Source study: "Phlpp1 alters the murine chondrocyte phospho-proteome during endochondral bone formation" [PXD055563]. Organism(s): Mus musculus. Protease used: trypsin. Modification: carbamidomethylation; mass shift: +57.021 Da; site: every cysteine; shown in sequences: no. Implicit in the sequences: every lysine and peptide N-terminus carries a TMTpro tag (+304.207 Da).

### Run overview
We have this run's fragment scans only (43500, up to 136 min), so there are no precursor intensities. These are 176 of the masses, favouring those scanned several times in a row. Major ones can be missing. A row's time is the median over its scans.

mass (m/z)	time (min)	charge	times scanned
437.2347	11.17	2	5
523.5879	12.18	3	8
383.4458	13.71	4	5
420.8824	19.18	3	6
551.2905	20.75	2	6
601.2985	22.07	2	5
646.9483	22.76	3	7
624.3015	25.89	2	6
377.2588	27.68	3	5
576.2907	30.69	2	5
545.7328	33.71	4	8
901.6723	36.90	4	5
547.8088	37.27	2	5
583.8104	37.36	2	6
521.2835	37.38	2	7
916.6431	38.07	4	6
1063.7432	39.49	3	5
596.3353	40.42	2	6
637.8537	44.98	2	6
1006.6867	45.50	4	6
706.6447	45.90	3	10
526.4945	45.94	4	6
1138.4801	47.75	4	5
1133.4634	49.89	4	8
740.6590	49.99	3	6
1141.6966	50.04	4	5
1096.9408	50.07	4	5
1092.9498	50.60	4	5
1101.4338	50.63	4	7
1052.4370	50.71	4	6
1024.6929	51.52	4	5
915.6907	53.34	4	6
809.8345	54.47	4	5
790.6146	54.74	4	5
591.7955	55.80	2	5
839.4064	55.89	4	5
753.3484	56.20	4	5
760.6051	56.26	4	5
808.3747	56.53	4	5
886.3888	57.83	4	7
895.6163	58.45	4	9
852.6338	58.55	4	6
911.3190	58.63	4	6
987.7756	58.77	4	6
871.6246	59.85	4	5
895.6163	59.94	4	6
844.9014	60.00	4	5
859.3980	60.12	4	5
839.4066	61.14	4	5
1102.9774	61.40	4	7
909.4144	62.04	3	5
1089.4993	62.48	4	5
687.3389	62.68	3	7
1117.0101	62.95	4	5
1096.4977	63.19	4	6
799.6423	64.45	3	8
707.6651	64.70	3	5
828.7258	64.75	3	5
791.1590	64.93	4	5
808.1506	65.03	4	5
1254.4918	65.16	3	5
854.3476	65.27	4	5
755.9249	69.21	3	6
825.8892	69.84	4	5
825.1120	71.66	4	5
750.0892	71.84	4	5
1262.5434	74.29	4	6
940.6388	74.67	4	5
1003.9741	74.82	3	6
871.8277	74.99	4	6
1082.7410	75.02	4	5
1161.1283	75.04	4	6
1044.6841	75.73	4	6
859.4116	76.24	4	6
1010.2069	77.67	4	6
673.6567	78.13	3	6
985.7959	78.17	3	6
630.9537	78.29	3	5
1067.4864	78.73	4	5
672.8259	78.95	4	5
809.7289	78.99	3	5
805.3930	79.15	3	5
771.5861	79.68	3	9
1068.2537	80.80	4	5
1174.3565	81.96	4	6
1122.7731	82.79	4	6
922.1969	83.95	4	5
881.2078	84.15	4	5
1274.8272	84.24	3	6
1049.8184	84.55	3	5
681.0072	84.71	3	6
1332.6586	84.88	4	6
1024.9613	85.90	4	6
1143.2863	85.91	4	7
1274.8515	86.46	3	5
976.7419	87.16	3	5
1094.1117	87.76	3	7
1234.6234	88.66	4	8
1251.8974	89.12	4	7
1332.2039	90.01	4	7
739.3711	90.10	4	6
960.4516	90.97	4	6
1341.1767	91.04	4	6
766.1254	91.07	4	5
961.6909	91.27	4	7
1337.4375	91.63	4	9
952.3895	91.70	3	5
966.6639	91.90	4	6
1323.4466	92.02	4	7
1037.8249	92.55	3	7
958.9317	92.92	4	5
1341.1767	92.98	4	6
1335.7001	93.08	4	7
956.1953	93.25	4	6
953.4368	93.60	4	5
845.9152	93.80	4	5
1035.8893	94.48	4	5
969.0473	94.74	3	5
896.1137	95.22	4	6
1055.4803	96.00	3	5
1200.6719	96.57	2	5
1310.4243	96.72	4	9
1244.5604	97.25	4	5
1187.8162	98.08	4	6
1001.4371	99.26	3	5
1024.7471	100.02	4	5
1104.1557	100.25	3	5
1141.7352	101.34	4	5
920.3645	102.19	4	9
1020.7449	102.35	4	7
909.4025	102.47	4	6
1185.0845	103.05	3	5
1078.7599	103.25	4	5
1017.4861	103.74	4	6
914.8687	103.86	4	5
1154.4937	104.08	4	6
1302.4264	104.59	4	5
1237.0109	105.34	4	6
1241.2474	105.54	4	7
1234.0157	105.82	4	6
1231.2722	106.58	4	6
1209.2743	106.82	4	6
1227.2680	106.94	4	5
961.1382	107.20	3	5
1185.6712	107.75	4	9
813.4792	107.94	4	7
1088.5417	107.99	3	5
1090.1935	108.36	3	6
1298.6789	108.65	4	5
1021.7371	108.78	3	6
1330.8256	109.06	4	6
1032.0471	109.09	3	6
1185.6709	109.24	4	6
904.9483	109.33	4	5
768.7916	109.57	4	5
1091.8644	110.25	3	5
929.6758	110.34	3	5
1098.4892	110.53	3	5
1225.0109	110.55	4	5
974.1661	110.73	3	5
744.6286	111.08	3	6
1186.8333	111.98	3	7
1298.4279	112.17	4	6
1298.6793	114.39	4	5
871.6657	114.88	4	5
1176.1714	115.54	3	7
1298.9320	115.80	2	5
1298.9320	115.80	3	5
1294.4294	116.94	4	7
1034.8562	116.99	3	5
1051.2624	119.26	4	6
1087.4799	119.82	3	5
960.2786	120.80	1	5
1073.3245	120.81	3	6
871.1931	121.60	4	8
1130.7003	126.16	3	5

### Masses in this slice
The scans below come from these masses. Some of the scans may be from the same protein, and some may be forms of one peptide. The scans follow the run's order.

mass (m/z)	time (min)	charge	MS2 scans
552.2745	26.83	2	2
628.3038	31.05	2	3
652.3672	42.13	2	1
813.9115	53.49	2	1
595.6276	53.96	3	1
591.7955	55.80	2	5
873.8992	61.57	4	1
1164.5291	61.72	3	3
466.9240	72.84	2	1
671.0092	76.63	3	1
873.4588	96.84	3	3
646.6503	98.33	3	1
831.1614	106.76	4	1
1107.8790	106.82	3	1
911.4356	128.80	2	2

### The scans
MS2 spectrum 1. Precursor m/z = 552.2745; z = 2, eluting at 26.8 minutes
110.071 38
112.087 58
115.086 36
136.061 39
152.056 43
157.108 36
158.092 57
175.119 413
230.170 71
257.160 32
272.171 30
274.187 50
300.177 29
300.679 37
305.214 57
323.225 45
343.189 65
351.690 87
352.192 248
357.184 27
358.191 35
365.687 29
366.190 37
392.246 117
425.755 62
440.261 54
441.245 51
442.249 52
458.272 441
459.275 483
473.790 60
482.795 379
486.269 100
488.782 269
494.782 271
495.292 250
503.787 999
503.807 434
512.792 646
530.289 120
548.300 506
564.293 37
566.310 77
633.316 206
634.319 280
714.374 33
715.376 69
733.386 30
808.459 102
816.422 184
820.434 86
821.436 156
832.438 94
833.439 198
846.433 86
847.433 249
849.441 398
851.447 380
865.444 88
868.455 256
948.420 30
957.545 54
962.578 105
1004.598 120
Best candidate: SSS(ph)PSVR, 85% / SS(ph)SPSVR, 10%
Interpreted peaks, taking the likeliest candidate:
110.071 38 unknown
112.087 58 imm R-NH3
115.086 36 unknown
136.061 39 unknown
152.056 43 unknown
157.108 36 y1-H2O
158.092 57 y1-NH3
175.119 413 y1
230.170 71 unknown
257.160 32 y2-NH3
272.171 30 unknown
274.187 50 y2
300.177 29 unknown
300.679 37 unknown
305.214 57 intact tag
323.225 45 unknown
343.189 65 unknown
351.690 87 unknown
352.192 248 unknown
357.184 27 unknown
358.191 35 unknown
365.687 29 unknown
366.190 37 unknown
392.246 117 b1
425.755 62 unknown
440.261 54 y4-H2O
441.245 51 y4-NH3
442.249 52 unknown
458.272 441 y4
459.275 483 unknown
473.790 60 unknown
482.795 379 unknown
486.269 100 unknown
488.782 269 unknown
494.782 271 unknown
495.292 250 unknown
503.787 999 unknown
503.807 434 unknown
512.792 646 unknown
530.289 120 unknown
548.300 506 b3-H3PO4
564.293 37 unknown
566.310 77 unknown
633.316 206 unknown
634.319 280 unknown
714.374 33 unknown
715.376 69 unknown
733.386 30 unknown
808.459 102 unknown
816.422 184 unknown
820.434 86 unknown
821.436 156 unknown
832.438 94 unknown
833.439 198 unknown
846.433 86 unknown
847.433 249 unknown
849.441 398 unknown
851.447 380 unknown
865.444 88 unknown
868.455 256 unknown
948.420 30 unknown
957.545 54 unknown
962.578 105 unknown
1004.598 120 unknown

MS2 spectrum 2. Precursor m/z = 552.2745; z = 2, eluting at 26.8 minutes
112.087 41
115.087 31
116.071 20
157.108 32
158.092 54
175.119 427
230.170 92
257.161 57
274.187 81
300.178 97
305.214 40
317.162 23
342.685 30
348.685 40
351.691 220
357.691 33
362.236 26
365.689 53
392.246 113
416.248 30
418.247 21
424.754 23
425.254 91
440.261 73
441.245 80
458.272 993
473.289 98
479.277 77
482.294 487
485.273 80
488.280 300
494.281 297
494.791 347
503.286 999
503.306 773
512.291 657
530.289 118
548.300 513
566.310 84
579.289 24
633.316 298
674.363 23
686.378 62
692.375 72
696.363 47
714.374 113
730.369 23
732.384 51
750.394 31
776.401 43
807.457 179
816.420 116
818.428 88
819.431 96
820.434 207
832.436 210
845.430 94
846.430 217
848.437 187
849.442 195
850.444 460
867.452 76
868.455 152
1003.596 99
Same precursor as scan 1 and at about the same time. Shared peaks include scan 1's b1, y1, y2 and y4.
Best candidate: SSS(ph)PSVR, 98%
Interpreted peaks:
112.087 41 imm R-NH3
115.087 31 unknown
116.071 20 unknown
157.108 32 y1-H2O
158.092 54 y1-NH3
175.119 427 y1
230.170 92 unknown
257.161 57 y2-NH3
274.187 81 y2
300.178 97 unknown
305.214 40 intact tag
317.162 23 unknown
342.685 30 unknown
348.685 40 unknown
351.691 220 unknown
357.691 33 unknown
362.236 26 unknown
365.689 53 unknown
392.246 113 b1
416.248 30 unknown
418.247 21 unknown
424.754 23 unknown
425.254 91 unknown
440.261 73 y4-H2O
441.245 80 y4-NH3
458.272 993 y4
473.289 98 unknown
479.277 77 b2
482.294 487 unknown
485.273 80 unknown
488.280 300 unknown
494.281 297 unknown
494.791 347 unknown
503.286 999 parent-H3PO4²⁺
503.306 773 unknown
512.291 657 unknown
530.289 118 unknown
548.300 513 b3-H3PO4
566.310 84 unknown
579.289 24 unknown
633.316 298 unknown
674.363 23 unknown
686.378 62 unknown
692.375 72 unknown
696.363 47 unknown
714.374 113 unknown
730.369 23 unknown
732.384 51 b5-H3PO4
750.394 31 unknown
776.401 43 unknown
807.457 179 unknown
816.420 116 unknown
818.428 88 unknown
819.431 96 unknown
820.434 207 unknown
832.436 210 unknown
845.430 94 unknown
846.430 217 unknown
848.437 187 unknown
849.442 195 unknown
850.444 460 unknown
867.452 76 unknown
868.455 152 unknown
1003.596 99 unknown

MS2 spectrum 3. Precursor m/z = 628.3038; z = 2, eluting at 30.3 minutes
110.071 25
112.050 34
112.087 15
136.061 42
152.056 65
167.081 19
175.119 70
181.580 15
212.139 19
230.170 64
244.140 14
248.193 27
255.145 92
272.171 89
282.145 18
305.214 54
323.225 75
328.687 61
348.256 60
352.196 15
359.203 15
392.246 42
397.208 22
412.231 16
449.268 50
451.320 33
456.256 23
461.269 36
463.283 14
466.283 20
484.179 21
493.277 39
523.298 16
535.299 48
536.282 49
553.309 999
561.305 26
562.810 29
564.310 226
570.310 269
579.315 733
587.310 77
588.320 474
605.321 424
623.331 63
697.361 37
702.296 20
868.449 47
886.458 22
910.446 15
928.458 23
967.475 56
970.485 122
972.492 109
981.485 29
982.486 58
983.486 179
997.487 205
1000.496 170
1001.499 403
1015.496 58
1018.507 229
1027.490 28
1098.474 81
Best candidate: SGSS(ph)PPSPR, 90% / SGS(ph)SPPSPR, 5%
Interpreted peaks, taking the likeliest candidate:
110.071 25 unknown
112.050 34 unknown
112.087 15 imm R-NH3
136.061 42 unknown
152.056 65 unknown
167.081 19 unknown
175.119 70 y1
181.580 15 unknown
212.139 19 unknown
230.170 64 unknown
244.140 14 unknown
248.193 27 unknown
255.145 92 y2-NH3
272.171 89 y2
282.145 18 internal PPS
305.214 54 intact tag
323.225 75 unknown
328.687 61 unknown
348.256 60 unknown
352.196 15 unknown
359.203 15 y3
392.246 42 b1
397.208 22 unknown
412.231 16 unknown
449.268 50 b2
451.320 33 unknown
456.256 23 y4
461.269 36 unknown
463.283 14 unknown
466.283 20 unknown
484.179 21 unknown
493.277 39 unknown
523.298 16 unknown
535.299 48 y5-H2O
536.282 49 y5-NH3
553.309 999 y5
561.305 26 unknown
562.810 29 unknown
564.310 226 unknown
570.310 269 unknown
579.315 733 parent-H3PO4²⁺
587.310 77 unknown
588.320 474 unknown
605.321 424 b4-H3PO4
623.331 63 unknown
697.361 37 unknown
702.296 20 y6-H2O
868.449 47 unknown
886.458 22 b7-H3PO4
910.446 15 unknown
928.458 23 unknown
967.475 56 unknown
970.485 122 unknown
972.492 109 unknown
981.485 29 unknown
982.486 58 unknown
983.486 179 unknown
997.487 205 unknown
1000.496 170 unknown
1001.499 403 unknown
1015.496 58 unknown
1018.507 229 unknown
1027.490 28 unknown
1098.474 81 unknown

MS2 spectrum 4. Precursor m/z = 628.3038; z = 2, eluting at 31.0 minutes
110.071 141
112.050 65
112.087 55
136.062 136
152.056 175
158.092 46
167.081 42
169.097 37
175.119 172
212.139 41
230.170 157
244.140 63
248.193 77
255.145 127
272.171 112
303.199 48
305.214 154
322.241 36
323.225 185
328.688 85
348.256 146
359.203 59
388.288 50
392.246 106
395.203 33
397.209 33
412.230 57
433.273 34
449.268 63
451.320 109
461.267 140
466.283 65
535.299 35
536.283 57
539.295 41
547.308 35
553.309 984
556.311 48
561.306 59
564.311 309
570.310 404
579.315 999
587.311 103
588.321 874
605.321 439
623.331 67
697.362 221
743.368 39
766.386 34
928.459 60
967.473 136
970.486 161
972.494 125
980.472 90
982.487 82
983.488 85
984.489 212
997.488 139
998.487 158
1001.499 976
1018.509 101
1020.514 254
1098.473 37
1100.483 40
The same precursor as scan 3. Shared peaks include scan 3's b1, b2, y1, y2, y3 and y5.
Best candidate: SGSS(ph)PPSPR, 85% / SGS(ph)SPPSPR, 10%
Interpreted peaks, taking the likeliest candidate:
110.071 141 unknown
112.050 65 unknown
112.087 55 imm R-NH3
136.062 136 unknown
152.056 175 unknown
158.092 46 y1-NH3
167.081 42 unknown
169.097 37 unknown
175.119 172 y1
212.139 41 unknown
230.170 157 unknown
244.140 63 unknown
248.193 77 unknown
255.145 127 y2-NH3
272.171 112 y2
303.199 48 unknown
305.214 154 intact tag
322.241 36 unknown
323.225 185 unknown
328.688 85 unknown
348.256 146 unknown
359.203 59 y3
388.288 50 unknown
392.246 106 b1
395.203 33 unknown
397.209 33 unknown
412.230 57 unknown
433.273 34 unknown
449.268 63 b2
451.320 109 unknown
461.267 140 unknown
466.283 65 unknown
535.299 35 y5-H2O
536.283 57 y5-NH3
539.295 41 unknown
547.308 35 unknown
553.309 984 y5
556.311 48 unknown
561.306 59 unknown
564.311 309 unknown
570.310 404 unknown
579.315 999 parent-H3PO4²⁺
587.311 103 unknown
588.321 874 unknown
605.321 439 b4-H3PO4
623.331 67 unknown
697.362 221 unknown
743.368 39 unknown
766.386 34 y8-H3PO4
928.459 60 unknown
967.473 136 unknown
970.486 161 unknown
972.494 125 unknown
980.472 90 unknown
982.487 82 unknown
983.488 85 unknown
984.489 212 unknown
997.488 139 unknown
998.487 158 unknown
1001.499 976 unknown
1018.509 101 unknown
1020.514 254 unknown
1098.473 37 unknown
1100.483 40 unknown

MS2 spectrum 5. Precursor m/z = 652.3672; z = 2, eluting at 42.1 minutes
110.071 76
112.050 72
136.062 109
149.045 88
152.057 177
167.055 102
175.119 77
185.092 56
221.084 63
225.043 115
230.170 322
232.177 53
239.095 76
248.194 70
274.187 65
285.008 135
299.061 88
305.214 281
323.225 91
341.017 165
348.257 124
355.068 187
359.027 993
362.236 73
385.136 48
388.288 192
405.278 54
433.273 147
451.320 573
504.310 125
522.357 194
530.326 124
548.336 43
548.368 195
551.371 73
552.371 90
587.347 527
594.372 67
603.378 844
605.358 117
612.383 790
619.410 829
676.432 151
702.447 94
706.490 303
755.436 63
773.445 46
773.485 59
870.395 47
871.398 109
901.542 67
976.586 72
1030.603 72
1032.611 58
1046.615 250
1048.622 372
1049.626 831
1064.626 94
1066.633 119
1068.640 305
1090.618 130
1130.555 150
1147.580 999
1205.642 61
Best candidate: GAAT(ph)PAK, 99%
Interpreted peaks:
110.071 76 unknown
112.050 72 unknown
136.062 109 unknown
149.045 88 unknown
152.057 177 unknown
167.055 102 unknown
175.119 77 unknown
185.092 56 unknown
221.084 63 unknown
225.043 115 unknown
230.170 322 unknown
232.177 53 unknown
239.095 76 unknown
248.194 70 unknown
274.187 65 unknown
285.008 135 unknown
299.061 88 unknown
305.214 281 intact tag
323.225 91 unknown
341.017 165 unknown
348.257 124 unknown
355.068 187 unknown
359.027 993 unknown
362.236 73 b1
385.136 48 unknown
388.288 192 unknown
405.278 54 a2
433.273 147 b2
451.320 573 y1
504.310 125 b3
522.357 194 y2
530.326 124 unknown
548.336 43 unknown
548.368 195 unknown
551.371 73 unknown
552.371 90 unknown
587.347 527 b4-H3PO4
594.372 67 unknown
603.378 844 parent-H3PO4²⁺
605.358 117 unknown
612.383 790 unknown
619.410 829 y3
676.432 151 unknown
702.447 94 y4-H3PO4
706.490 303 unknown
755.436 63 b6-H3PO4
773.445 46 unknown
773.485 59 y5-H3PO4
870.395 47 unknown
871.398 109 unknown
901.542 67 unknown
976.586 72 unknown
1030.603 72 unknown
1032.611 58 unknown
1046.615 250 unknown
1048.622 372 unknown
1049.626 831 unknown
1064.626 94 unknown
1066.633 119 unknown
1068.640 305 unknown
1090.618 130 unknown
1130.555 150 unknown
1147.580 999 unknown
1205.642 61 unknown

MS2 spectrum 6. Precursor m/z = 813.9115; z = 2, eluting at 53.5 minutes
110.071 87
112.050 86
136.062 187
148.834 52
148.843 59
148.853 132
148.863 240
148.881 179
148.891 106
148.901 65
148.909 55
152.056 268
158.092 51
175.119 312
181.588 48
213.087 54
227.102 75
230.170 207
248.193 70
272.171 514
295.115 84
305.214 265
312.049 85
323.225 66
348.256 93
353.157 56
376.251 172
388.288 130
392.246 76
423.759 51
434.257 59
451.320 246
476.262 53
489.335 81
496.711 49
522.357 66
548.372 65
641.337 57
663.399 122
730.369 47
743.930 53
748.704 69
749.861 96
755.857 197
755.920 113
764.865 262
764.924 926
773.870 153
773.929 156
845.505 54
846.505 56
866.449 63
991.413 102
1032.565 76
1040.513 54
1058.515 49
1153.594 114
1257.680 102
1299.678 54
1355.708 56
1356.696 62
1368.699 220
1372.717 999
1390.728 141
Best candidate: ALSSPQSGVGS(ph)PR, 98%
Interpreted peaks:
110.071 87 unknown
112.050 86 unknown
136.062 187 unknown
148.834 52 unknown
148.843 59 unknown
148.853 132 unknown
148.863 240 unknown
148.881 179 unknown
148.891 106 unknown
148.901 65 unknown
148.909 55 unknown
152.056 268 unknown
158.092 51 y1-NH3
175.119 312 y1
181.588 48 unknown
213.087 54 unknown
227.102 75 unknown
230.170 207 unknown
248.193 70 unknown
272.171 514 y2
295.115 84 unknown
305.214 265 intact tag
312.049 85 unknown
323.225 66 unknown
348.256 93 a1
353.157 56 unknown
376.251 172 b1
388.288 130 unknown
392.246 76 unknown
423.759 51 unknown
434.257 59 unknown
451.320 246 unknown
476.262 53 unknown
489.335 81 b2
496.711 49 unknown
522.357 66 unknown
548.372 65 a3
641.337 57 y7-H3PO4
663.399 122 b4
730.369 47 unknown
743.930 53 unknown
748.704 69 unknown
749.861 96 unknown
755.857 197 unknown
755.920 113 unknown
764.865 262 unknown
764.924 926 parent-H3PO4²⁺
773.870 153 unknown
773.929 156 unknown
845.505 54 unknown
846.505 56 unknown
866.449 63 y9-H3PO4
991.413 102 unknown
1032.565 76 b8
1040.513 54 y11-H3PO4
1058.515 49 unknown
1153.594 114 y12-H3PO4
1257.680 102 b11-H3PO4
1299.678 54 unknown
1355.708 56 unknown
1356.696 62 unknown
1368.699 220 unknown
1372.717 999 unknown
1390.728 141 unknown

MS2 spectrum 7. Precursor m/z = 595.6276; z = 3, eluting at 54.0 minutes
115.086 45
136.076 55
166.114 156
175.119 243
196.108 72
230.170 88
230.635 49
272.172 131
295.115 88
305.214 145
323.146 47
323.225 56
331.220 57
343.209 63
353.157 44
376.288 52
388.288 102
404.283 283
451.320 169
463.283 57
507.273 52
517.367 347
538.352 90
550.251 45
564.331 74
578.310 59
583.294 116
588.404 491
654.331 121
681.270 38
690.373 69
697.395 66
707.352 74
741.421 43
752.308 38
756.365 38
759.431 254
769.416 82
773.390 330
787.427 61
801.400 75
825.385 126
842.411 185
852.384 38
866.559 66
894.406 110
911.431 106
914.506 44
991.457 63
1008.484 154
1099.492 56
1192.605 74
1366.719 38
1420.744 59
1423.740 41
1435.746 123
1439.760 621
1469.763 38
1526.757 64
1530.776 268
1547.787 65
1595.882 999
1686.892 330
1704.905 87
Best candidate: VLAPCS(ph)PSEERR, 99%
Interpreted peaks:
115.086 45 unknown
136.076 55 unknown
166.114 156 y2²⁺
175.119 243 y1
196.108 72 unknown
230.170 88 unknown
230.635 49 y3²⁺
272.172 131 unknown
295.115 88 unknown
305.214 145 intact tag
323.146 47 unknown
323.225 56 unknown
331.220 57 y2
343.209 63 unknown
353.157 44 unknown
376.288 52 a1
388.288 102 unknown
404.283 283 b1
451.320 169 unknown
463.283 57 unknown
507.273 52 unknown
517.367 347 b2
538.352 90 unknown
550.251 45 y9-H3PO4²⁺
564.331 74 unknown
578.310 59 unknown
583.294 116 unknown
588.404 491 b3
654.331 121 unknown
681.270 38 unknown
690.373 69 unknown
697.395 66 unknown
707.352 74 unknown
741.421 43 unknown
752.308 38 unknown
756.365 38 y6-NH3
759.431 254 unknown
769.416 82 unknown
773.390 330 y6
787.427 61 unknown
801.400 75 unknown
825.385 126 unknown
842.411 185 y7-H3PO4
852.384 38 unknown
866.559 66 unknown
894.406 110 unknown
911.431 106 unknown
914.506 44 b6-H3PO4
991.457 63 unknown
1008.484 154 unknown
1099.492 56 y9-H3PO4
1192.605 74 unknown
1366.719 38 unknown
1420.744 59 unknown
1423.740 41 unknown
1435.746 123 unknown
1439.760 621 unknown
1469.763 38 unknown
1526.757 64 unknown
1530.776 268 unknown
1547.787 65 unknown
1595.882 999 unknown
1686.892 330 unknown
1704.905 87 unknown

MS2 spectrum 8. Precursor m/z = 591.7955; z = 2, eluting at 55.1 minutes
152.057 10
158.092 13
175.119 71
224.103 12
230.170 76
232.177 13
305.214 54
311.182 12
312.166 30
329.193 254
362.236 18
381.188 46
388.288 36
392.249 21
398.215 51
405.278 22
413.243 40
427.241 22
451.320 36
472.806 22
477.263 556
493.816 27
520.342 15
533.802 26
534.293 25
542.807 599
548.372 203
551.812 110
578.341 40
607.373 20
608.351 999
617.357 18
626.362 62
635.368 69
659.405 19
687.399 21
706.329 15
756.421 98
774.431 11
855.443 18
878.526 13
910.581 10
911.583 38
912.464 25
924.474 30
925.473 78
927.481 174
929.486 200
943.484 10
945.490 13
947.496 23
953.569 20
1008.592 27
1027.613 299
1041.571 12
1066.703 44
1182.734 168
Best candidate: GDPLS(ph)PGR, 99%
Interpreted peaks:
152.057 10 unknown
158.092 13 y1-NH3
175.119 71 y1
224.103 12 unknown
230.170 76 unknown
232.177 13 unknown
305.214 54 intact tag
311.182 12 y3-H2O
312.166 30 y3-NH3
329.193 254 y3
362.236 18 b1
381.188 46 unknown
388.288 36 unknown
392.249 21 unknown
398.215 51 y4-H3PO4
405.278 22 unknown
413.243 40 unknown
427.241 22 unknown
451.320 36 unknown
472.806 22 unknown
477.263 556 b2
493.816 27 unknown
520.342 15 unknown
533.802 26 unknown
534.293 25 unknown
542.807 599 parent-H3PO4²⁺
548.372 203 unknown
551.812 110 unknown
578.341 40 unknown
607.373 20 unknown
608.351 999 y6-H3PO4
617.357 18 unknown
626.362 62 unknown
635.368 69 unknown
659.405 19 a4
687.399 21 b4
706.329 15 y6
756.421 98 b5-H3PO4
774.431 11 unknown
855.443 18 unknown
878.526 13 unknown
910.581 10 unknown
911.583 38 unknown
912.464 25 unknown
924.474 30 unknown
925.473 78 unknown
927.481 174 unknown
929.486 200 unknown
943.484 10 unknown
945.490 13 unknown
947.496 23 unknown
953.569 20 unknown
1008.592 27 unknown
1027.613 299 unknown
1041.571 12 unknown
1066.703 44 unknown
1182.734 168 unknown

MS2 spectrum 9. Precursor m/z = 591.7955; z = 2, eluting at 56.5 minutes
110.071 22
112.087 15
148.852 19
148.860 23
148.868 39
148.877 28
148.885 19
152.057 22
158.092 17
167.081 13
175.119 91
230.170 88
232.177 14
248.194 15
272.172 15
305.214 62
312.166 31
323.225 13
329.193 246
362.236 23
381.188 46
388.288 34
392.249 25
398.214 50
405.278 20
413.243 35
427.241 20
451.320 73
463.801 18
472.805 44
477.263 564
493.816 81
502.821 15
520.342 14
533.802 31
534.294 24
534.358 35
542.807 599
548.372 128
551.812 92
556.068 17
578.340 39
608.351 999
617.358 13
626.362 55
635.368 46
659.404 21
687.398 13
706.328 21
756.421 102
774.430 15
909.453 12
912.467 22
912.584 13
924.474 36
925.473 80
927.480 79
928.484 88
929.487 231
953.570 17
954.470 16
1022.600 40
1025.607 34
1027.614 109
The same precursor as scan 8. The peaks in common include that scan's b1, b2, b4, y1, y3 and y6.
Best candidate: GDPLS(ph)PGR, 98%
Interpreted peaks:
110.071 22 unknown
112.087 15 imm R-NH3
148.852 19 unknown
148.860 23 unknown
148.868 39 unknown
148.877 28 unknown
148.885 19 unknown
152.057 22 unknown
158.092 17 y1-NH3
167.081 13 unknown
175.119 91 y1
230.170 88 unknown
232.177 14 unknown
248.194 15 unknown
272.172 15 unknown
305.214 62 intact tag
312.166 31 y3-NH3
323.225 13 unknown
329.193 246 y3
362.236 23 b1
381.188 46 unknown
388.288 34 unknown
392.249 25 unknown
398.214 50 y4-H3PO4
405.278 20 unknown
413.243 35 unknown
427.241 20 unknown
451.320 73 unknown
463.801 18 unknown
472.805 44 unknown
477.263 564 b2
493.816 81 unknown
502.821 15 unknown
520.342 14 unknown
533.802 31 unknown
534.294 24 unknown
534.358 35 unknown
542.807 599 parent-H3PO4²⁺
548.372 128 unknown
551.812 92 unknown
556.068 17 unknown
578.340 39 unknown
608.351 999 y6-H3PO4
617.358 13 unknown
626.362 55 unknown
635.368 46 unknown
659.404 21 a4
687.398 13 b4
706.328 21 y6
756.421 102 b5-H3PO4
774.430 15 unknown
909.453 12 unknown
912.467 22 unknown
912.584 13 unknown
924.474 36 unknown
925.473 80 unknown
927.480 79 unknown
928.484 88 unknown
929.487 231 unknown
953.570 17 unknown
954.470 16 unknown
1022.600 40 unknown
1025.607 34 unknown
1027.614 109 unknown

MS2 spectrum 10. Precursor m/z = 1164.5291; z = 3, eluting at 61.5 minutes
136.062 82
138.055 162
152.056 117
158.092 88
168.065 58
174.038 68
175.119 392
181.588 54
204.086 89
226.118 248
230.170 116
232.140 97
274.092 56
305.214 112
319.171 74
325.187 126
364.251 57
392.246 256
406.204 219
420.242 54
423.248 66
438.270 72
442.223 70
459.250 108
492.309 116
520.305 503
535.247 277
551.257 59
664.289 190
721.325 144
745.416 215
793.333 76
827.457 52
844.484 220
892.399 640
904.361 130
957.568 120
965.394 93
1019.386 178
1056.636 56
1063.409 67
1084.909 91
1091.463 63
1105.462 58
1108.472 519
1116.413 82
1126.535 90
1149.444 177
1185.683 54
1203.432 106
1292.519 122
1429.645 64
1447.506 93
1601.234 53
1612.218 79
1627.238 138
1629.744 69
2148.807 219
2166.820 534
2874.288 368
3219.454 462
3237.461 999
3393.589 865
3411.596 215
Best candidate: SQPQVLVEQSQSASGRDS(ph)DTDVEEESSGR, 65% / SQPQVLVEQS(ph)QSASGRDSDTDVEEESSGR, 15% / SQPQVLVEQSQS(ph)ASGRDSDTDVEEESSGR, 10% / SQPQVLVEQSQSAS(ph)GRDSDTDVEEESSGR, 10%
Interpreted peaks, taking the likeliest candidate:
136.062 82 unknown
138.055 162 unknown
152.056 117 unknown
158.092 88 y1-NH3
168.065 58 unknown
174.038 68 unknown
175.119 392 y1
181.588 54 unknown
204.086 89 unknown
226.118 248 internal QP
230.170 116 unknown
232.140 97 y2
274.092 56 unknown
305.214 112 intact tag
319.171 74 y3
325.187 126 internal PQV
364.251 57 a1
392.246 256 b1
406.204 219 y4
420.242 54 unknown
423.248 66 unknown
438.270 72 internal PQVL
442.223 70 unknown
459.250 108 unknown
492.309 116 a2
520.305 503 b2
535.247 277 y5
551.257 59 unknown
664.289 190 y6
721.325 144 unknown
745.416 215 b4
793.333 76 y7
827.457 52 b5-NH3
844.484 220 b5
892.399 640 y8
904.361 130 unknown
957.568 120 b6
965.394 93 unknown
1019.386 178 unknown
1056.636 56 b7
1063.409 67 unknown
1084.909 91 unknown
1091.463 63 unknown
1105.462 58 unknown
1108.472 519 y10
1116.413 82 unknown
1126.535 90 b18-NH3²⁺
1149.444 177 unknown
1185.683 54 b8
1203.432 106 unknown
1292.519 122 y12-H3PO4
1429.645 64 unknown
1447.506 93 unknown
1601.234 53 unknown
1612.218 79 unknown
1627.238 138 unknown
1629.744 69 unknown
2148.807 219 unknown
2166.820 534 unknown
2874.288 368 y27-H3PO4
3219.454 462 b28-H3PO4
3237.461 999 unknown
3393.589 865 unknown
3411.596 215 unknown

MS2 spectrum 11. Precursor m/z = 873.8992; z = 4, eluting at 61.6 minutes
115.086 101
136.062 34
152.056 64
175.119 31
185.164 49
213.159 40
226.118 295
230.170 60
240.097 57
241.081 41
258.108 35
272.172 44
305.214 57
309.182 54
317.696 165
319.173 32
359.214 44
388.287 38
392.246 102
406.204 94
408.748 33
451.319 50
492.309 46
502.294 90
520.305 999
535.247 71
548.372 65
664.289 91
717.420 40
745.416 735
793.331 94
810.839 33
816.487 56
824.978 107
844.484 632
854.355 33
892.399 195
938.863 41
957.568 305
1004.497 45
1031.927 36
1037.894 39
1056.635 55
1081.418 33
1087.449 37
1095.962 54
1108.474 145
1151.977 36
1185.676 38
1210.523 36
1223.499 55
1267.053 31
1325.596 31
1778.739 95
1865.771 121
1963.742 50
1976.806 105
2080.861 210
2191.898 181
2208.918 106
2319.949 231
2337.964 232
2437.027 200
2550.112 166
Best candidate: SQPQVLVEQSQSASGRDS(ph)DTDVEEESSGR as its M+1 isotope, 85% / SQPQVLVEQSQSAS(ph)GRDSDTDVEEESSGR as its M+1 isotope, 10%
Interpreted peaks, taking the likeliest candidate:
115.086 101 unknown
136.062 34 unknown
152.056 64 unknown
175.119 31 y1
185.164 49 internal VL-CO
213.159 40 internal VL
226.118 295 internal QP
230.170 60 unknown
240.097 57 internal EQ-H2O
241.081 41 unknown
258.108 35 internal EQ
272.172 44 unknown
305.214 57 intact tag
309.182 54 unknown
317.696 165 unknown
319.173 32 y3
359.214 44 unknown
388.287 38 unknown
392.246 102 b1
406.204 94 y4
408.748 33 unknown
451.319 50 unknown
492.309 46 a2
502.294 90 b2-H2O
520.305 999 b2
535.247 71 y5
548.372 65 unknown
664.289 91 y6
717.420 40 a4
745.416 735 b4
793.331 94 y7
810.839 33 y15-H3PO4²⁺
816.487 56 a5
824.978 107 unknown
844.484 632 b5
854.355 33 y16-H3PO4²⁺
892.399 195 y8
938.863 41 y17²⁺
957.568 305 b6
1004.497 45 unknown
1031.927 36 unknown
1037.894 39 y19-NH3²⁺
1056.635 55 b7
1081.418 33 y20-NH3²⁺
1087.449 37 unknown
1095.962 54 unknown
1108.474 145 y10
1151.977 36 unknown
1185.676 38 b8
1210.523 36 unknown
1223.499 55 y11
1267.053 31 unknown
1325.596 31 unknown
1778.739 95 y17-H3PO4
1865.771 121 y18-H3PO4
1963.742 50 y18
1976.806 105 unknown
2080.861 210 y20-H3PO4
2191.898 181 unknown
2208.918 106 y21-H3PO4
2319.949 231 unknown
2337.964 232 y22-H3PO4
2437.027 200 y23-H3PO4
2550.112 166 y24-H3PO4

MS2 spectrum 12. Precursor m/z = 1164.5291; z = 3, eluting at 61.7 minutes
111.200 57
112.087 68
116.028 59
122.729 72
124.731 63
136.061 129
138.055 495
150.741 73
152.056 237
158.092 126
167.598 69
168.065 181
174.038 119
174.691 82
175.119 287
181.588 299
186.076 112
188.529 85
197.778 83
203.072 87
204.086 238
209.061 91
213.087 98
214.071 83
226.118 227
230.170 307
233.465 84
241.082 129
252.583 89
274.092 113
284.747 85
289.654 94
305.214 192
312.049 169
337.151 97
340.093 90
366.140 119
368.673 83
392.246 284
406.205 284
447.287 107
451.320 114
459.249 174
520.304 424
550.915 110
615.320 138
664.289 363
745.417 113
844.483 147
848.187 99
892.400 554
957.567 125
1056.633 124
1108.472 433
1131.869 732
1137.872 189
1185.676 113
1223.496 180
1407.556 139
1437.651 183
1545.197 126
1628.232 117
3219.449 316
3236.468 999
Best candidate: SQPQVLVEQSQSASGRDS(ph)DTDVEEESSGR, 75% / SQPQVLVEQS(ph)QSASGRDSDTDVEEESSGR, 10% / SQPQVLVEQSQS(ph)ASGRDSDTDVEEESSGR, 5% / SQPQVLVEQSQSAS(ph)GRDSDTDVEEESSGR, 5%
Interpreted peaks, taking the likeliest candidate:
111.200 57 unknown
112.087 68 imm R-NH3
116.028 59 unknown
122.729 72 unknown
124.731 63 unknown
136.061 129 unknown
138.055 495 unknown
150.741 73 unknown
152.056 237 unknown
158.092 126 y1-NH3
167.598 69 unknown
168.065 181 unknown
174.038 119 unknown
174.691 82 unknown
175.119 287 y1
181.588 299 unknown
186.076 112 unknown
188.529 85 unknown
197.778 83 unknown
203.072 87 unknown
204.086 238 unknown
209.061 91 unknown
213.087 98 unknown
214.071 83 unknown
226.118 227 internal QP
230.170 307 unknown
233.465 84 unknown
241.082 129 unknown
252.583 89 unknown
274.092 113 unknown
284.747 85 unknown
289.654 94 unknown
305.214 192 intact tag
312.049 169 unknown
337.151 97 unknown
340.093 90 unknown
366.140 119 unknown
368.673 83 unknown
392.246 284 b1
406.205 284 y4
447.287 107 unknown
451.320 114 unknown
459.249 174 unknown
520.304 424 b2
550.915 110 unknown
615.320 138 unknown
664.289 363 y6
745.417 113 b4
844.483 147 b5
848.187 99 unknown
892.400 554 y8
957.567 125 b6
1056.633 124 b7
1108.472 433 y10
1131.869 732 parent-H3PO4³⁺
1137.872 189 unknown
1185.676 113 b8
1223.496 180 y11
1407.556 139 y13-H3PO4
1437.651 183 y27-H3PO4²⁺
1545.197 126 unknown
1628.232 117 unknown
3219.449 316 unknown
3236.468 999 unknown

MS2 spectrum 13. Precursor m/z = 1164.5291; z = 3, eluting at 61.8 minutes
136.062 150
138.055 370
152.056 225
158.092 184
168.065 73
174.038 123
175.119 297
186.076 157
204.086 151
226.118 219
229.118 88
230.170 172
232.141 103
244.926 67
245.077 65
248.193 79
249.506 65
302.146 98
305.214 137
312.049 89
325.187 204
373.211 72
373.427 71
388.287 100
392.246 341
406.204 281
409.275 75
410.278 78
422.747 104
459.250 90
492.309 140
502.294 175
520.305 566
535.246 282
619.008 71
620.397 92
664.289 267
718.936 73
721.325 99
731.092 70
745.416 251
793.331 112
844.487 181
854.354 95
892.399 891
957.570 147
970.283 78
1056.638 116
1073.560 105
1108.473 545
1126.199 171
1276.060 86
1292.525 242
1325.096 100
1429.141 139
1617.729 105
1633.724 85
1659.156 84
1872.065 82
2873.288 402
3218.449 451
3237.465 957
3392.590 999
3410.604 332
Best candidate: SQPQVLVEQSQSASGRDS(ph)DTDVEEESSGR, 85% / SQPQVLVEQSQSAS(ph)GRDSDTDVEEESSGR, 10%
Interpreted peaks, taking the likeliest candidate:
136.062 150 unknown
138.055 370 unknown
152.056 225 unknown
158.092 184 y1-NH3
168.065 73 unknown
174.038 123 unknown
175.119 297 y1
186.076 157 unknown
204.086 151 unknown
226.118 219 internal QP
229.118 88 internal VE
230.170 172 unknown
232.141 103 y2
244.926 67 unknown
245.077 65 unknown
248.193 79 unknown
249.506 65 unknown
302.146 98 y3-NH3
305.214 137 intact tag
312.049 89 unknown
325.187 204 internal PQV
373.211 72 unknown
373.427 71 unknown
388.287 100 unknown
392.246 341 b1
406.204 281 y4
409.275 75 unknown
410.278 78 unknown
422.747 104 unknown
459.250 90 unknown
492.309 140 a2
502.294 175 b2-H2O
520.305 566 b2
535.246 282 y5
619.008 71 unknown
620.397 92 unknown
664.289 267 y6
718.936 73 unknown
721.325 99 unknown
731.092 70 unknown
745.416 251 b4
793.331 112 y7
844.487 181 b5
854.354 95 y16-H3PO4²⁺
892.399 891 y8
957.570 147 b6
970.283 78 unknown
1056.638 116 b7
1073.560 105 unknown
1108.473 545 y10
1126.199 171 unknown
1276.060 86 unknown
1292.525 242 y12-H3PO4
1325.096 100 y25-H3PO4²⁺
1429.141 139 unknown
1617.729 105 unknown
1633.724 85 unknown
1659.156 84 unknown
1872.065 82 unknown
2873.288 402 unknown
3218.449 451 unknown
3237.465 957 unknown
3392.590 999 unknown
3410.604 332 unknown

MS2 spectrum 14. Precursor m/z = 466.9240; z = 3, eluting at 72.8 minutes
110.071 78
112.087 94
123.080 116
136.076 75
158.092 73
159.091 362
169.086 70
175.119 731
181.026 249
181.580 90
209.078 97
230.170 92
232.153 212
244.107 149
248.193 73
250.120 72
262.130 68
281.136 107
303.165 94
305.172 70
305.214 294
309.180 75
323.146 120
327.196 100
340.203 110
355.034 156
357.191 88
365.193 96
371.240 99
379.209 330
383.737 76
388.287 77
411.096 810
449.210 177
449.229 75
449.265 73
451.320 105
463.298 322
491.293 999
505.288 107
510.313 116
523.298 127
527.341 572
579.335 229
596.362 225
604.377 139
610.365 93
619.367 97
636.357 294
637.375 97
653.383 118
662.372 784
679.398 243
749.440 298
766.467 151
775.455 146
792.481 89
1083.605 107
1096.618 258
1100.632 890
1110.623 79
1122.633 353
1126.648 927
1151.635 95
Best candidate: WLTS(ph)PVRR, 95%
Interpreted peaks:
110.071 78 unknown
112.087 94 imm R-NH3
123.080 116 unknown
136.076 75 unknown
158.092 73 y1-NH3
159.091 362 imm W
169.086 70 unknown
175.119 731 y1
181.026 249 unknown
181.580 90 unknown
209.078 97 unknown
230.170 92 unknown
232.153 212 unknown
244.107 149 unknown
248.193 73 unknown
250.120 72 unknown
262.130 68 unknown
281.136 107 unknown
303.165 94 unknown
305.172 70 unknown
305.214 294 intact tag
309.180 75 unknown
323.146 120 unknown
327.196 100 unknown
340.203 110 unknown
355.034 156 unknown
357.191 88 unknown
365.193 96 unknown
371.240 99 unknown
379.209 330 unknown
383.737 76 unknown
388.287 77 unknown
411.096 810 unknown
449.210 177 unknown
449.229 75 unknown
449.265 73 unknown
451.320 105 unknown
463.298 322 a1
491.293 999 b1
505.288 107 unknown
510.313 116 y4-NH3
523.298 127 unknown
527.341 572 y4
579.335 229 unknown
596.362 225 y5-H3PO4
604.377 139 b2
610.365 93 unknown
619.367 97 unknown
636.357 294 unknown
637.375 97 unknown
653.383 118 unknown
662.372 784 unknown
679.398 243 unknown
749.440 298 unknown
766.467 151 unknown
775.455 146 unknown
792.481 89 unknown
1083.605 107 unknown
1096.618 258 unknown
1100.632 890 unknown
1110.623 79 unknown
1122.633 353 unknown
1126.648 927 b7-H3PO4
1151.635 95 unknown

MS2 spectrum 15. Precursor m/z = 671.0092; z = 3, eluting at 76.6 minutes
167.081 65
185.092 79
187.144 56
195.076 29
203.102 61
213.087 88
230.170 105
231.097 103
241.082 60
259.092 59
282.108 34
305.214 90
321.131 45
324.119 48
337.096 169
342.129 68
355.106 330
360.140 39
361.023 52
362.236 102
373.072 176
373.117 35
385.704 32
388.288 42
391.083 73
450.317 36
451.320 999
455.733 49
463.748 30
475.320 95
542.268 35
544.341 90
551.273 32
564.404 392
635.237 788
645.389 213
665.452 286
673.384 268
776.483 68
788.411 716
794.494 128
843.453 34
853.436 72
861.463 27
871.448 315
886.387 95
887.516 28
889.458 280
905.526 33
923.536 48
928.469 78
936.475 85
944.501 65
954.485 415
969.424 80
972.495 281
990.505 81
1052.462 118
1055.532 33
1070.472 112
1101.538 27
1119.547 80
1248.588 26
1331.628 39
Best candidate: GLS(ph)EDTTEETLK, 99%
Interpreted peaks:
167.081 65 unknown
185.092 79 internal TT-H2O
187.144 56 unknown
195.076 29 unknown
203.102 61 internal TT
213.087 88 internal TE-H2O
230.170 105 unknown
231.097 103 internal TE
241.082 60 internal EE-H2O
259.092 59 internal EE
282.108 34 unknown
305.214 90 intact tag
321.131 45 unknown
324.119 48 unknown
337.096 169 unknown
342.129 68 internal TEE-H2O
355.106 330 unknown
360.140 39 internal TEE
361.023 52 unknown
362.236 102 b1
373.072 176 unknown
373.117 35 unknown
385.704 32 unknown
388.288 42 unknown
391.083 73 unknown
450.317 36 unknown
451.320 999 y1
455.733 49 unknown
463.748 30 unknown
475.320 95 b2
542.268 35 unknown
544.341 90 b3-H3PO4
551.273 32 unknown
564.404 392 y2
635.237 788 unknown
645.389 213 unknown
665.452 286 y3
673.384 268 b4-H3PO4
776.483 68 y4-H2O
788.411 716 b5-H3PO4
794.494 128 y4
843.453 34 unknown
853.436 72 unknown
861.463 27 unknown
871.448 315 unknown
886.387 95 b5
887.516 28 unknown
889.458 280 b6-H3PO4
905.526 33 y5-H2O
923.536 48 y5
928.469 78 unknown
936.475 85 unknown
944.501 65 unknown
954.485 415 unknown
969.424 80 b6-H2O
972.495 281 unknown
990.505 81 b7-H3PO4
1052.462 118 unknown
1055.532 33 unknown
1070.472 112 b7-H2O
1101.538 27 unknown
1119.547 80 b8-H3PO4
1248.588 26 b9-H3PO4
1331.628 39 unknown

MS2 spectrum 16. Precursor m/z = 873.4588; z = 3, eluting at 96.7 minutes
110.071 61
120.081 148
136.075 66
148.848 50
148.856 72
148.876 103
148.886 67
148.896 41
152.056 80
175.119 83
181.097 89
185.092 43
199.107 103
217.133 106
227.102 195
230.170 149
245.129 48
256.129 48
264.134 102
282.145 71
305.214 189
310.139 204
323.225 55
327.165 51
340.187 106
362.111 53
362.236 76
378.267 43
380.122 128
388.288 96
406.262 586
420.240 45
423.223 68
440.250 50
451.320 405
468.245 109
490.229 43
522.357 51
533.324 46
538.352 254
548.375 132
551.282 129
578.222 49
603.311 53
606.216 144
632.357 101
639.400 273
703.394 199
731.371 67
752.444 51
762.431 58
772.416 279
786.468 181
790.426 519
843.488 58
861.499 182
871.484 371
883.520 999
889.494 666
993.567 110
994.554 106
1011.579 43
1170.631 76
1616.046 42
Best candidate: TPEASVPTT(ph)PELQPFTSK, 80% / TPEASVPT(ph)TPELQPFTSK, 20%
Interpreted peaks, taking the likeliest candidate:
110.071 61 unknown
120.081 148 imm F
136.075 66 unknown
148.848 50 unknown
148.856 72 unknown
148.876 103 unknown
148.886 67 unknown
148.896 41 unknown
152.056 80 unknown
175.119 83 unknown
181.097 89 internal PT-H2O
185.092 43 unknown
199.107 103 internal PT
217.133 106 internal PF-CO
227.102 195 internal PE
230.170 149 unknown
245.129 48 internal PF
256.129 48 unknown
264.134 102 unknown
282.145 71 unknown
305.214 189 intact tag
310.139 204 unknown
323.225 55 unknown
327.165 51 unknown
340.187 106 internal PEL
362.111 53 internal PTT(ph)-H2O
362.236 76 unknown
378.267 43 a1
380.122 128 internal PTT(ph)
388.288 96 unknown
406.262 586 b1
420.240 45 unknown
423.223 68 unknown
440.250 50 unknown
451.320 405 y1
468.245 109 internal PELQ
490.229 43 unknown
522.357 51 unknown
533.324 46 unknown
538.352 254 y2
548.375 132 unknown
551.282 129 unknown
578.222 49 unknown
603.311 53 unknown
606.216 144 internal PTT(ph)PE
632.357 101 b3
639.400 273 y3
703.394 199 b4
731.371 67 unknown
752.444 51 unknown
762.431 58 a5
772.416 279 b5-H2O
786.468 181 y4
790.426 519 b5
843.488 58 unknown
861.499 182 a6
871.484 371 b6-H2O
883.520 999 y5
889.494 666 b6
993.567 110 y6-H2O
994.554 106 y6-NH3
1011.579 43 y6
1170.631 76 b9-H3PO4
1616.046 42 unknown

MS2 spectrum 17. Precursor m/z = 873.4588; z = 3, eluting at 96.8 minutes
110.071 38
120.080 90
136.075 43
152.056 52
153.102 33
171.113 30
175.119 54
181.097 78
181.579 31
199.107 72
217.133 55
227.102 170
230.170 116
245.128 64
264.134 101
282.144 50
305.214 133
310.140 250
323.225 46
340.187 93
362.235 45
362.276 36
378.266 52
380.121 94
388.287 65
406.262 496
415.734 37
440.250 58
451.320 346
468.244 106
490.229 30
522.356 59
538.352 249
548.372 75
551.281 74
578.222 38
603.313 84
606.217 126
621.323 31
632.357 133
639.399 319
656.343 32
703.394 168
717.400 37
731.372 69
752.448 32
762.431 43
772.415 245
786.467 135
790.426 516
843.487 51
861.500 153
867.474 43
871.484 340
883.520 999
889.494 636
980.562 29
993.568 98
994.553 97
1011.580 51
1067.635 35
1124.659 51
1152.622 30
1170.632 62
Best candidate: TPEASVPTT(ph)PELQPFTSK, 90% / TPEASVPT(ph)TPELQPFTSK, 5%
Interpreted peaks, taking the likeliest candidate:
110.071 38 unknown
120.080 90 imm F
136.075 43 unknown
152.056 52 unknown
153.102 33 unknown
171.113 30 internal PT-CO
175.119 54 unknown
181.097 78 internal PT-H2O
181.579 31 unknown
199.107 72 internal PT
217.133 55 internal PF-CO
227.102 170 internal PE
230.170 116 unknown
245.128 64 internal PF
264.134 101 unknown
282.144 50 unknown
305.214 133 intact tag
310.140 250 unknown
323.225 46 unknown
340.187 93 internal PEL
362.235 45 unknown
362.276 36 unknown
378.266 52 a1
380.121 94 internal PTT(ph)
388.287 65 unknown
406.262 496 b1
415.734 37 unknown
440.250 58 unknown
451.320 346 y1
468.244 106 internal PELQ
490.229 30 unknown
522.356 59 unknown
538.352 249 y2
548.372 75 unknown
551.281 74 unknown
578.222 38 unknown
603.313 84 unknown
606.217 126 internal PTT(ph)PE
621.323 31 unknown
632.357 133 b3
639.399 319 y3
656.343 32 unknown
703.394 168 b4
717.400 37 y10-H3PO4²⁺
731.372 69 unknown
752.448 32 unknown
762.431 43 a5
772.415 245 b5-H2O
786.467 135 y4
790.426 516 b5
843.487 51 unknown
861.500 153 a6
867.474 43 unknown
871.484 340 b6-H2O
883.520 999 y5
889.494 636 b6
980.562 29 unknown
993.568 98 y6-H2O
994.553 97 y6-NH3
1011.580 51 y6
1067.635 35 unknown
1124.659 51 y7
1152.622 30 unknown
1170.632 62 b9-H3PO4

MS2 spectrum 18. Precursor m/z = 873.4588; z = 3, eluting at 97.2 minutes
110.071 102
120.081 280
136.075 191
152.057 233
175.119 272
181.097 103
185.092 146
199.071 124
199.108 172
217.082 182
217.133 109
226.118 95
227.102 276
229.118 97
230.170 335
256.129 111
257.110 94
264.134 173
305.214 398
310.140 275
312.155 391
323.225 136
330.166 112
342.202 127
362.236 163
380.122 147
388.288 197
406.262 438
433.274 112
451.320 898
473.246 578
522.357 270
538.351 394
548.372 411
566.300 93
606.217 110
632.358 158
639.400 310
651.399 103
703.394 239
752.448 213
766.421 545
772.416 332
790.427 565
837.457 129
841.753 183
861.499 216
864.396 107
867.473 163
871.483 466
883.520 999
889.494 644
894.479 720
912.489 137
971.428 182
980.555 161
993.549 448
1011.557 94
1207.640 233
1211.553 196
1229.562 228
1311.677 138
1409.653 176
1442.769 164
The same precursor as scan 17 and at about the same time. The peaks in common include that scan's b3, b4, b5, b6, y1, y2, y3 and y5.
Best candidate: TPEASVPTT(ph)PELQPFTSK, 80% / TPEASVPT(ph)TPELQPFTSK, 15%
Interpreted peaks, taking the likeliest candidate:
110.071 102 unknown
120.081 280 imm F
136.075 191 unknown
152.057 233 unknown
175.119 272 unknown
181.097 103 unknown
185.092 146 unknown
199.071 124 unknown
199.108 172 unknown
217.082 182 unknown
217.133 109 unknown
226.118 95 unknown
227.102 276 unknown
229.118 97 unknown
230.170 335 unknown
256.129 111 unknown
257.110 94 unknown
264.134 173 unknown
305.214 398 intact tag
310.140 275 unknown
312.155 391 unknown
323.225 136 unknown
330.166 112 unknown
342.202 127 unknown
362.236 163 unknown
380.122 147 internal PTT(ph)
388.288 197 unknown
406.262 438 b1
433.274 112 unknown
451.320 898 y1
473.246 578 unknown
522.357 270 unknown
538.351 394 y2
548.372 411 unknown
566.300 93 unknown
606.217 110 internal PTT(ph)PE
632.358 158 b3
639.400 310 y3
651.399 103 unknown
703.394 239 b4
752.448 213 unknown
766.421 545 unknown
772.416 332 b5-H2O
790.427 565 b5
837.457 129 unknown
841.753 183 unknown
861.499 216 a6
864.396 107 unknown
867.473 163 unknown
871.483 466 b6-H2O
883.520 999 y5
889.494 644 b6
894.479 720 unknown
912.489 137 unknown
971.428 182 unknown
980.555 161 unknown
993.549 448 unknown
1011.557 94 unknown
1207.640 233 unknown
1211.553 196 unknown
1229.562 228 unknown
1311.677 138 unknown
1409.653 176 unknown
1442.769 164 unknown

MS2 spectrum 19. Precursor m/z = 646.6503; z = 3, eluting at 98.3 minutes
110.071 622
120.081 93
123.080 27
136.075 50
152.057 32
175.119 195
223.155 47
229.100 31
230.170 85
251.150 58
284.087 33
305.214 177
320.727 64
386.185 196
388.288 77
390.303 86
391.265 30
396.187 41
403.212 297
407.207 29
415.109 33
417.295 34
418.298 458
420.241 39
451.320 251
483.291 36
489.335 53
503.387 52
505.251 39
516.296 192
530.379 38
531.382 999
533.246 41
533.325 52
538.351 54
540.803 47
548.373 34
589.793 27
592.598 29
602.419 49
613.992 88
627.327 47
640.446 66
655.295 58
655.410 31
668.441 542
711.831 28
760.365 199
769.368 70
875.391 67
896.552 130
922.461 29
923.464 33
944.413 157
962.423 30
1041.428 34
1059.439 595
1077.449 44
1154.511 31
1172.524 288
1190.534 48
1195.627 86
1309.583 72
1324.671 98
Best candidate: LLHLDS(ph)DDEIPMR, 99%
Interpreted peaks:
110.071 622 imm H
120.081 93 unknown
123.080 27 unknown
136.075 50 unknown
152.057 32 unknown
175.119 195 y1
223.155 47 internal LH-CO
229.100 31 internal PM
230.170 85 unknown
251.150 58 internal LH
284.087 33 unknown
305.214 177 intact tag
320.727 64 unknown
386.185 196 y3-NH3
388.288 77 unknown
390.303 86 a1
391.265 30 b4²⁺
396.187 41 unknown
403.212 297 y3
407.207 29 unknown
415.109 33 unknown
417.295 34 unknown
418.298 458 b1
420.241 39 unknown
451.320 251 unknown
483.291 36 b6-H3PO4²⁺
489.335 53 unknown
503.387 52 a2
505.251 39 unknown
516.296 192 y4
530.379 38 unknown
531.382 999 b2
533.246 41 unknown
533.325 52 unknown
538.351 54 unknown
540.803 47 b7-H3PO4²⁺
548.373 34 unknown
589.793 27 b7²⁺
592.598 29 unknown
602.419 49 unknown
613.992 88 parent-H3PO4³⁺
627.327 47 y5-H2O
640.446 66 a3
655.295 58 y11-H3PO4²⁺
655.410 31 unknown
668.441 542 b3
711.831 28 b9²⁺
760.365 199 y6
769.368 70 unknown
875.391 67 y7
896.552 130 b5
922.461 29 unknown
923.464 33 unknown
944.413 157 y8-H3PO4
962.423 30 unknown
1041.428 34 unknown
1059.439 595 y9-H3PO4
1077.449 44 unknown
1154.511 31 unknown
1172.524 288 y10-H3PO4
1190.534 48 unknown
1195.627 86 b8-H3PO4
1309.583 72 y11-H3PO4
1324.671 98 b9-H3PO4

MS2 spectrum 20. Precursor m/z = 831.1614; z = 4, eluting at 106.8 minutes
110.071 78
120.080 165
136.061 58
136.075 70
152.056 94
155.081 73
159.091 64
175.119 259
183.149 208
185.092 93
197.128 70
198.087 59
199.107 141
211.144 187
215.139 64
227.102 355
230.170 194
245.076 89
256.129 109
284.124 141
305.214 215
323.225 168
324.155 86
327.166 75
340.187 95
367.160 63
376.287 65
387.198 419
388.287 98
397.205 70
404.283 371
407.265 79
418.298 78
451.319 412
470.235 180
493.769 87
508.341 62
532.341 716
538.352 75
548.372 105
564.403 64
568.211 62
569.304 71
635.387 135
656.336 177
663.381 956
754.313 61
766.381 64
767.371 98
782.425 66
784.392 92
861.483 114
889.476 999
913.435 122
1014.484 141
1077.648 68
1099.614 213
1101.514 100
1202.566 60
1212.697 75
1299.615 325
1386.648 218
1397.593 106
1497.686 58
Best candidate: VQMPEPLLTGPEIQSPTSTEQSVT(ph)PDR, 99%
Interpreted peaks:
110.071 78 unknown
120.080 165 unknown
136.061 58 unknown
136.075 70 unknown
152.056 94 unknown
155.081 73 internal GP
159.091 64 unknown
175.119 259 y1
183.149 208 internal PL-CO
185.092 93 internal SP
197.128 70 internal LT-H2O
198.087 59 unknown
199.107 141 internal PT
211.144 187 internal PL
215.139 64 internal LT
227.102 355 internal PE
230.170 194 unknown
245.076 89 unknown
256.129 109 internal TGP
284.124 141 internal GPE
305.214 215 intact tag
323.225 168 unknown
324.155 86 internal PEP
327.166 75 unknown
340.187 95 internal EPL
367.160 63 unknown
376.287 65 a1
387.198 419 y3
388.287 98 unknown
397.205 70 internal GPEI
404.283 371 b1
407.265 79 unknown
418.298 78 unknown
451.319 412 unknown
470.235 180 y4-H3PO4
493.769 87 unknown
508.341 62 unknown
532.341 716 b2
538.352 75 unknown
548.372 105 unknown
564.403 64 unknown
568.211 62 y4
569.304 71 y5-H3PO4
635.387 135 a3
656.336 177 y6-H3PO4
663.381 956 b3
754.313 61 y6
766.381 64 unknown
767.371 98 unknown
782.425 66 unknown
784.392 92 y7-H3PO4
861.483 114 a5
889.476 999 b5
913.435 122 y8-H3PO4
1014.484 141 y9-H3PO4
1077.648 68 unknown
1099.614 213 b7
1101.514 100 y10-H3PO4
1202.566 60 y11-H3PO4
1212.697 75 b8
1299.615 325 y12-H3PO4
1386.648 218 y13-H3PO4
1397.593 106 y12
1497.686 58 unknown

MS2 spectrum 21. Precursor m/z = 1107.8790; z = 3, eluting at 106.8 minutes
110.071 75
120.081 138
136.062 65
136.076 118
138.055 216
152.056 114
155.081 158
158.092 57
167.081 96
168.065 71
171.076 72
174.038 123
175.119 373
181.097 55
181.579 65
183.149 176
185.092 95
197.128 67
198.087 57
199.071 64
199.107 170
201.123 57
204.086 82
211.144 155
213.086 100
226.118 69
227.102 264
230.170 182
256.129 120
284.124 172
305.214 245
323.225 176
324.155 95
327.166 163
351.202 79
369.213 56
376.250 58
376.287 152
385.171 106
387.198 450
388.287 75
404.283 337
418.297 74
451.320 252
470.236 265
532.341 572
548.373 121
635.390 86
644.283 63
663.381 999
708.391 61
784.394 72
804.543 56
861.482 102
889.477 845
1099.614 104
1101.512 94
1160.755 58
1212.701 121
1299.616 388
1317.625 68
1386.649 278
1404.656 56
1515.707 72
Same neutral mass as scan 20, in a different charge state and at about the same time. Shared peaks include that scan's b1, b2, b3, b5, b7, b8, y1 and y3.
Best candidate: VQMPEPLLTGPEIQSPTSTEQSVT(ph)PDR, 95%
Interpreted peaks:
110.071 75 unknown
120.081 138 unknown
136.062 65 unknown
136.076 118 unknown
138.055 216 unknown
152.056 114 unknown
155.081 158 internal GP
158.092 57 y1-NH3
167.081 96 internal SP-H2O
168.065 71 unknown
171.076 72 unknown
174.038 123 unknown
175.119 373 y1
181.097 55 internal PT-H2O
181.579 65 unknown
183.149 176 internal PL-CO
185.092 95 internal SP
197.128 67 unknown
198.087 57 unknown
199.071 64 unknown
199.107 170 internal PT
201.123 57 unknown
204.086 82 unknown
211.144 155 internal PL
213.086 100 internal PD
226.118 69 unknown
227.102 264 internal PE
230.170 182 unknown
256.129 120 internal TGP
284.124 172 internal GPE
305.214 245 intact tag
323.225 176 unknown
324.155 95 internal PEP
327.166 163 unknown
351.202 79 unknown
369.213 56 internal LTGP
376.250 58 unknown
376.287 152 a1
385.171 106 internal TGPE
387.198 450 y3
388.287 75 unknown
404.283 337 b1
418.297 74 unknown
451.320 252 unknown
470.236 265 y4-H3PO4
532.341 572 b2
548.373 121 unknown
635.390 86 a3
644.283 63 unknown
663.381 999 b3
708.391 61 unknown
784.394 72 y7-H3PO4
804.543 56 unknown
861.482 102 a5
889.477 845 b5
1099.614 104 b7
1101.512 94 y10-H3PO4
1160.755 58 unknown
1212.701 121 b8
1299.616 388 y12-H3PO4
1317.625 68 unknown
1386.649 278 y13-H3PO4
1404.656 56 unknown
1515.707 72 unknown

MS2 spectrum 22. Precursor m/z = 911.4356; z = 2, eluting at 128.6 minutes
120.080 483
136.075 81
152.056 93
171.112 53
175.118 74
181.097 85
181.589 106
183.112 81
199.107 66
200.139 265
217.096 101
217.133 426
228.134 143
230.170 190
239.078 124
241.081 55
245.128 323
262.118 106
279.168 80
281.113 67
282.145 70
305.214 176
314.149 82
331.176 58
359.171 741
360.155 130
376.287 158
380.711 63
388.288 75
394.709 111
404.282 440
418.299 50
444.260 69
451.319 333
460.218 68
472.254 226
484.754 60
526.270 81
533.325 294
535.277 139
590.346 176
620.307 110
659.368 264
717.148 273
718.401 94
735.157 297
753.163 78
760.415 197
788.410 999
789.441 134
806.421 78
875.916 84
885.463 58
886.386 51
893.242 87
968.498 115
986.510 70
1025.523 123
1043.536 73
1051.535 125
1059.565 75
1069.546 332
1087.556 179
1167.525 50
Best candidate: VEGS(ph)EPTTPFNLF, 98%
Interpreted peaks:
120.080 483 imm F
136.075 81 unknown
152.056 93 unknown
171.112 53 unknown
175.118 74 unknown
181.097 85 unknown
181.589 106 unknown
183.112 81 unknown
199.107 66 unknown
200.139 265 unknown
217.096 101 unknown
217.133 426 unknown
228.134 143 unknown
230.170 190 unknown
239.078 124 unknown
241.081 55 unknown
245.128 323 unknown
262.118 106 unknown
279.168 80 y2
281.113 67 unknown
282.145 70 unknown
305.214 176 intact tag
314.149 82 unknown
331.176 58 unknown
359.171 741 internal PFN
360.155 130 unknown
376.287 158 a1
380.711 63 unknown
388.288 75 unknown
394.709 111 unknown
404.282 440 b1
418.299 50 unknown
444.260 69 unknown
451.319 333 unknown
460.218 68 internal TPFN
472.254 226 internal PFNL
484.754 60 unknown
526.270 81 unknown
533.325 294 b2
535.277 139 unknown
590.346 176 b3
620.307 110 y5-NH3
659.368 264 b4-H3PO4
717.148 273 unknown
718.401 94 unknown
735.157 297 unknown
753.163 78 unknown
760.415 197 unknown
788.410 999 b5-H3PO4
789.441 134 unknown
806.421 78 unknown
875.916 84 unknown
885.463 58 b6-H3PO4
886.386 51 b5
893.242 87 unknown
968.498 115 unknown
986.510 70 b7-H3PO4
1025.523 123 unknown
1043.536 73 unknown
1051.535 125 unknown
1059.565 75 unknown
1069.546 332 unknown
1087.556 179 b8-H3PO4
1167.525 50 b8-H2O

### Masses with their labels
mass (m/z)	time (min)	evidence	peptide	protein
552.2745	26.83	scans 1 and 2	SSS(ph)PSVR	Trio (or a close relative)
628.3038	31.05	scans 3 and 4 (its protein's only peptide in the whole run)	SGSS(ph)PPSPR (site uncertain)	Sybu (rests on one peptide)
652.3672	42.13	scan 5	GAAT(ph)PAK	Ncl
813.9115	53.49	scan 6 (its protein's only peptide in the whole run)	ALSSPQSGVGS(ph)PR	Plekha4 (rests on one peptide)
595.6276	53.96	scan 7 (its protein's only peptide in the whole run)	VLAPCS(ph)PSEERR	Itpkb (rests on one peptide)
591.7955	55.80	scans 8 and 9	GDPLS(ph)PGR	Mdc1
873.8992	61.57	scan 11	SQPQVLVEQSQSASGRDS(ph)DTDVEEESSGR as its M+1 isotope (site uncertain)	Mdc1
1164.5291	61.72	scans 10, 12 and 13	SQPQVLVEQSQSASGRDS(ph)DTDVEEESSGR (site uncertain)	Mdc1
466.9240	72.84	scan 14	WLTS(ph)PVRR	Trio (or a close relative)
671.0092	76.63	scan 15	GLS(ph)EDTTEETLK	Ncl
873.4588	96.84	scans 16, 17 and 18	TPEASVPTT(ph)PELQPFTSK (site uncertain)	Mdc1
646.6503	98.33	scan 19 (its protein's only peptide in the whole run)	LLHLDS(ph)DDEIPMR	Cspp1 (rests on one peptide)
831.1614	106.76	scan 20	VQMPEPLLTGPEIQSPTSTEQSVT(ph)PDR	Mdc1
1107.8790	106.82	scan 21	VQMPEPLLTGPEIQSPTSTEQSVT(ph)PDR	Mdc1
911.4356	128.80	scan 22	VEGS(ph)EPTTPFNLF	Ncl

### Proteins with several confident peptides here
- Scans 1, 2 and 14: 2 peptides of Triple functional domain protein (Trio, Q0KL02). These scans cover residues 1776-1783 and 2253-2259 of its 3102 residues. Each could also come from a close relative.
- Scans 5, 15 and 22: 3 peptides of Nucleolin (Ncl, P09405). These scans cover residues 126-132, 300-312 and 575-586 of its 707 residues.
- Scans 8, 9, 10, 11, 12, 13, 16, 17, 18, 20 and 21: 4 peptides of Mediator of DNA damage checkpoint protein 1 (Mdc1, Q5PSV9). These scans cover residues 425-453, 925-932, 1090-1116 and 1290-1307 of its 1707 residues.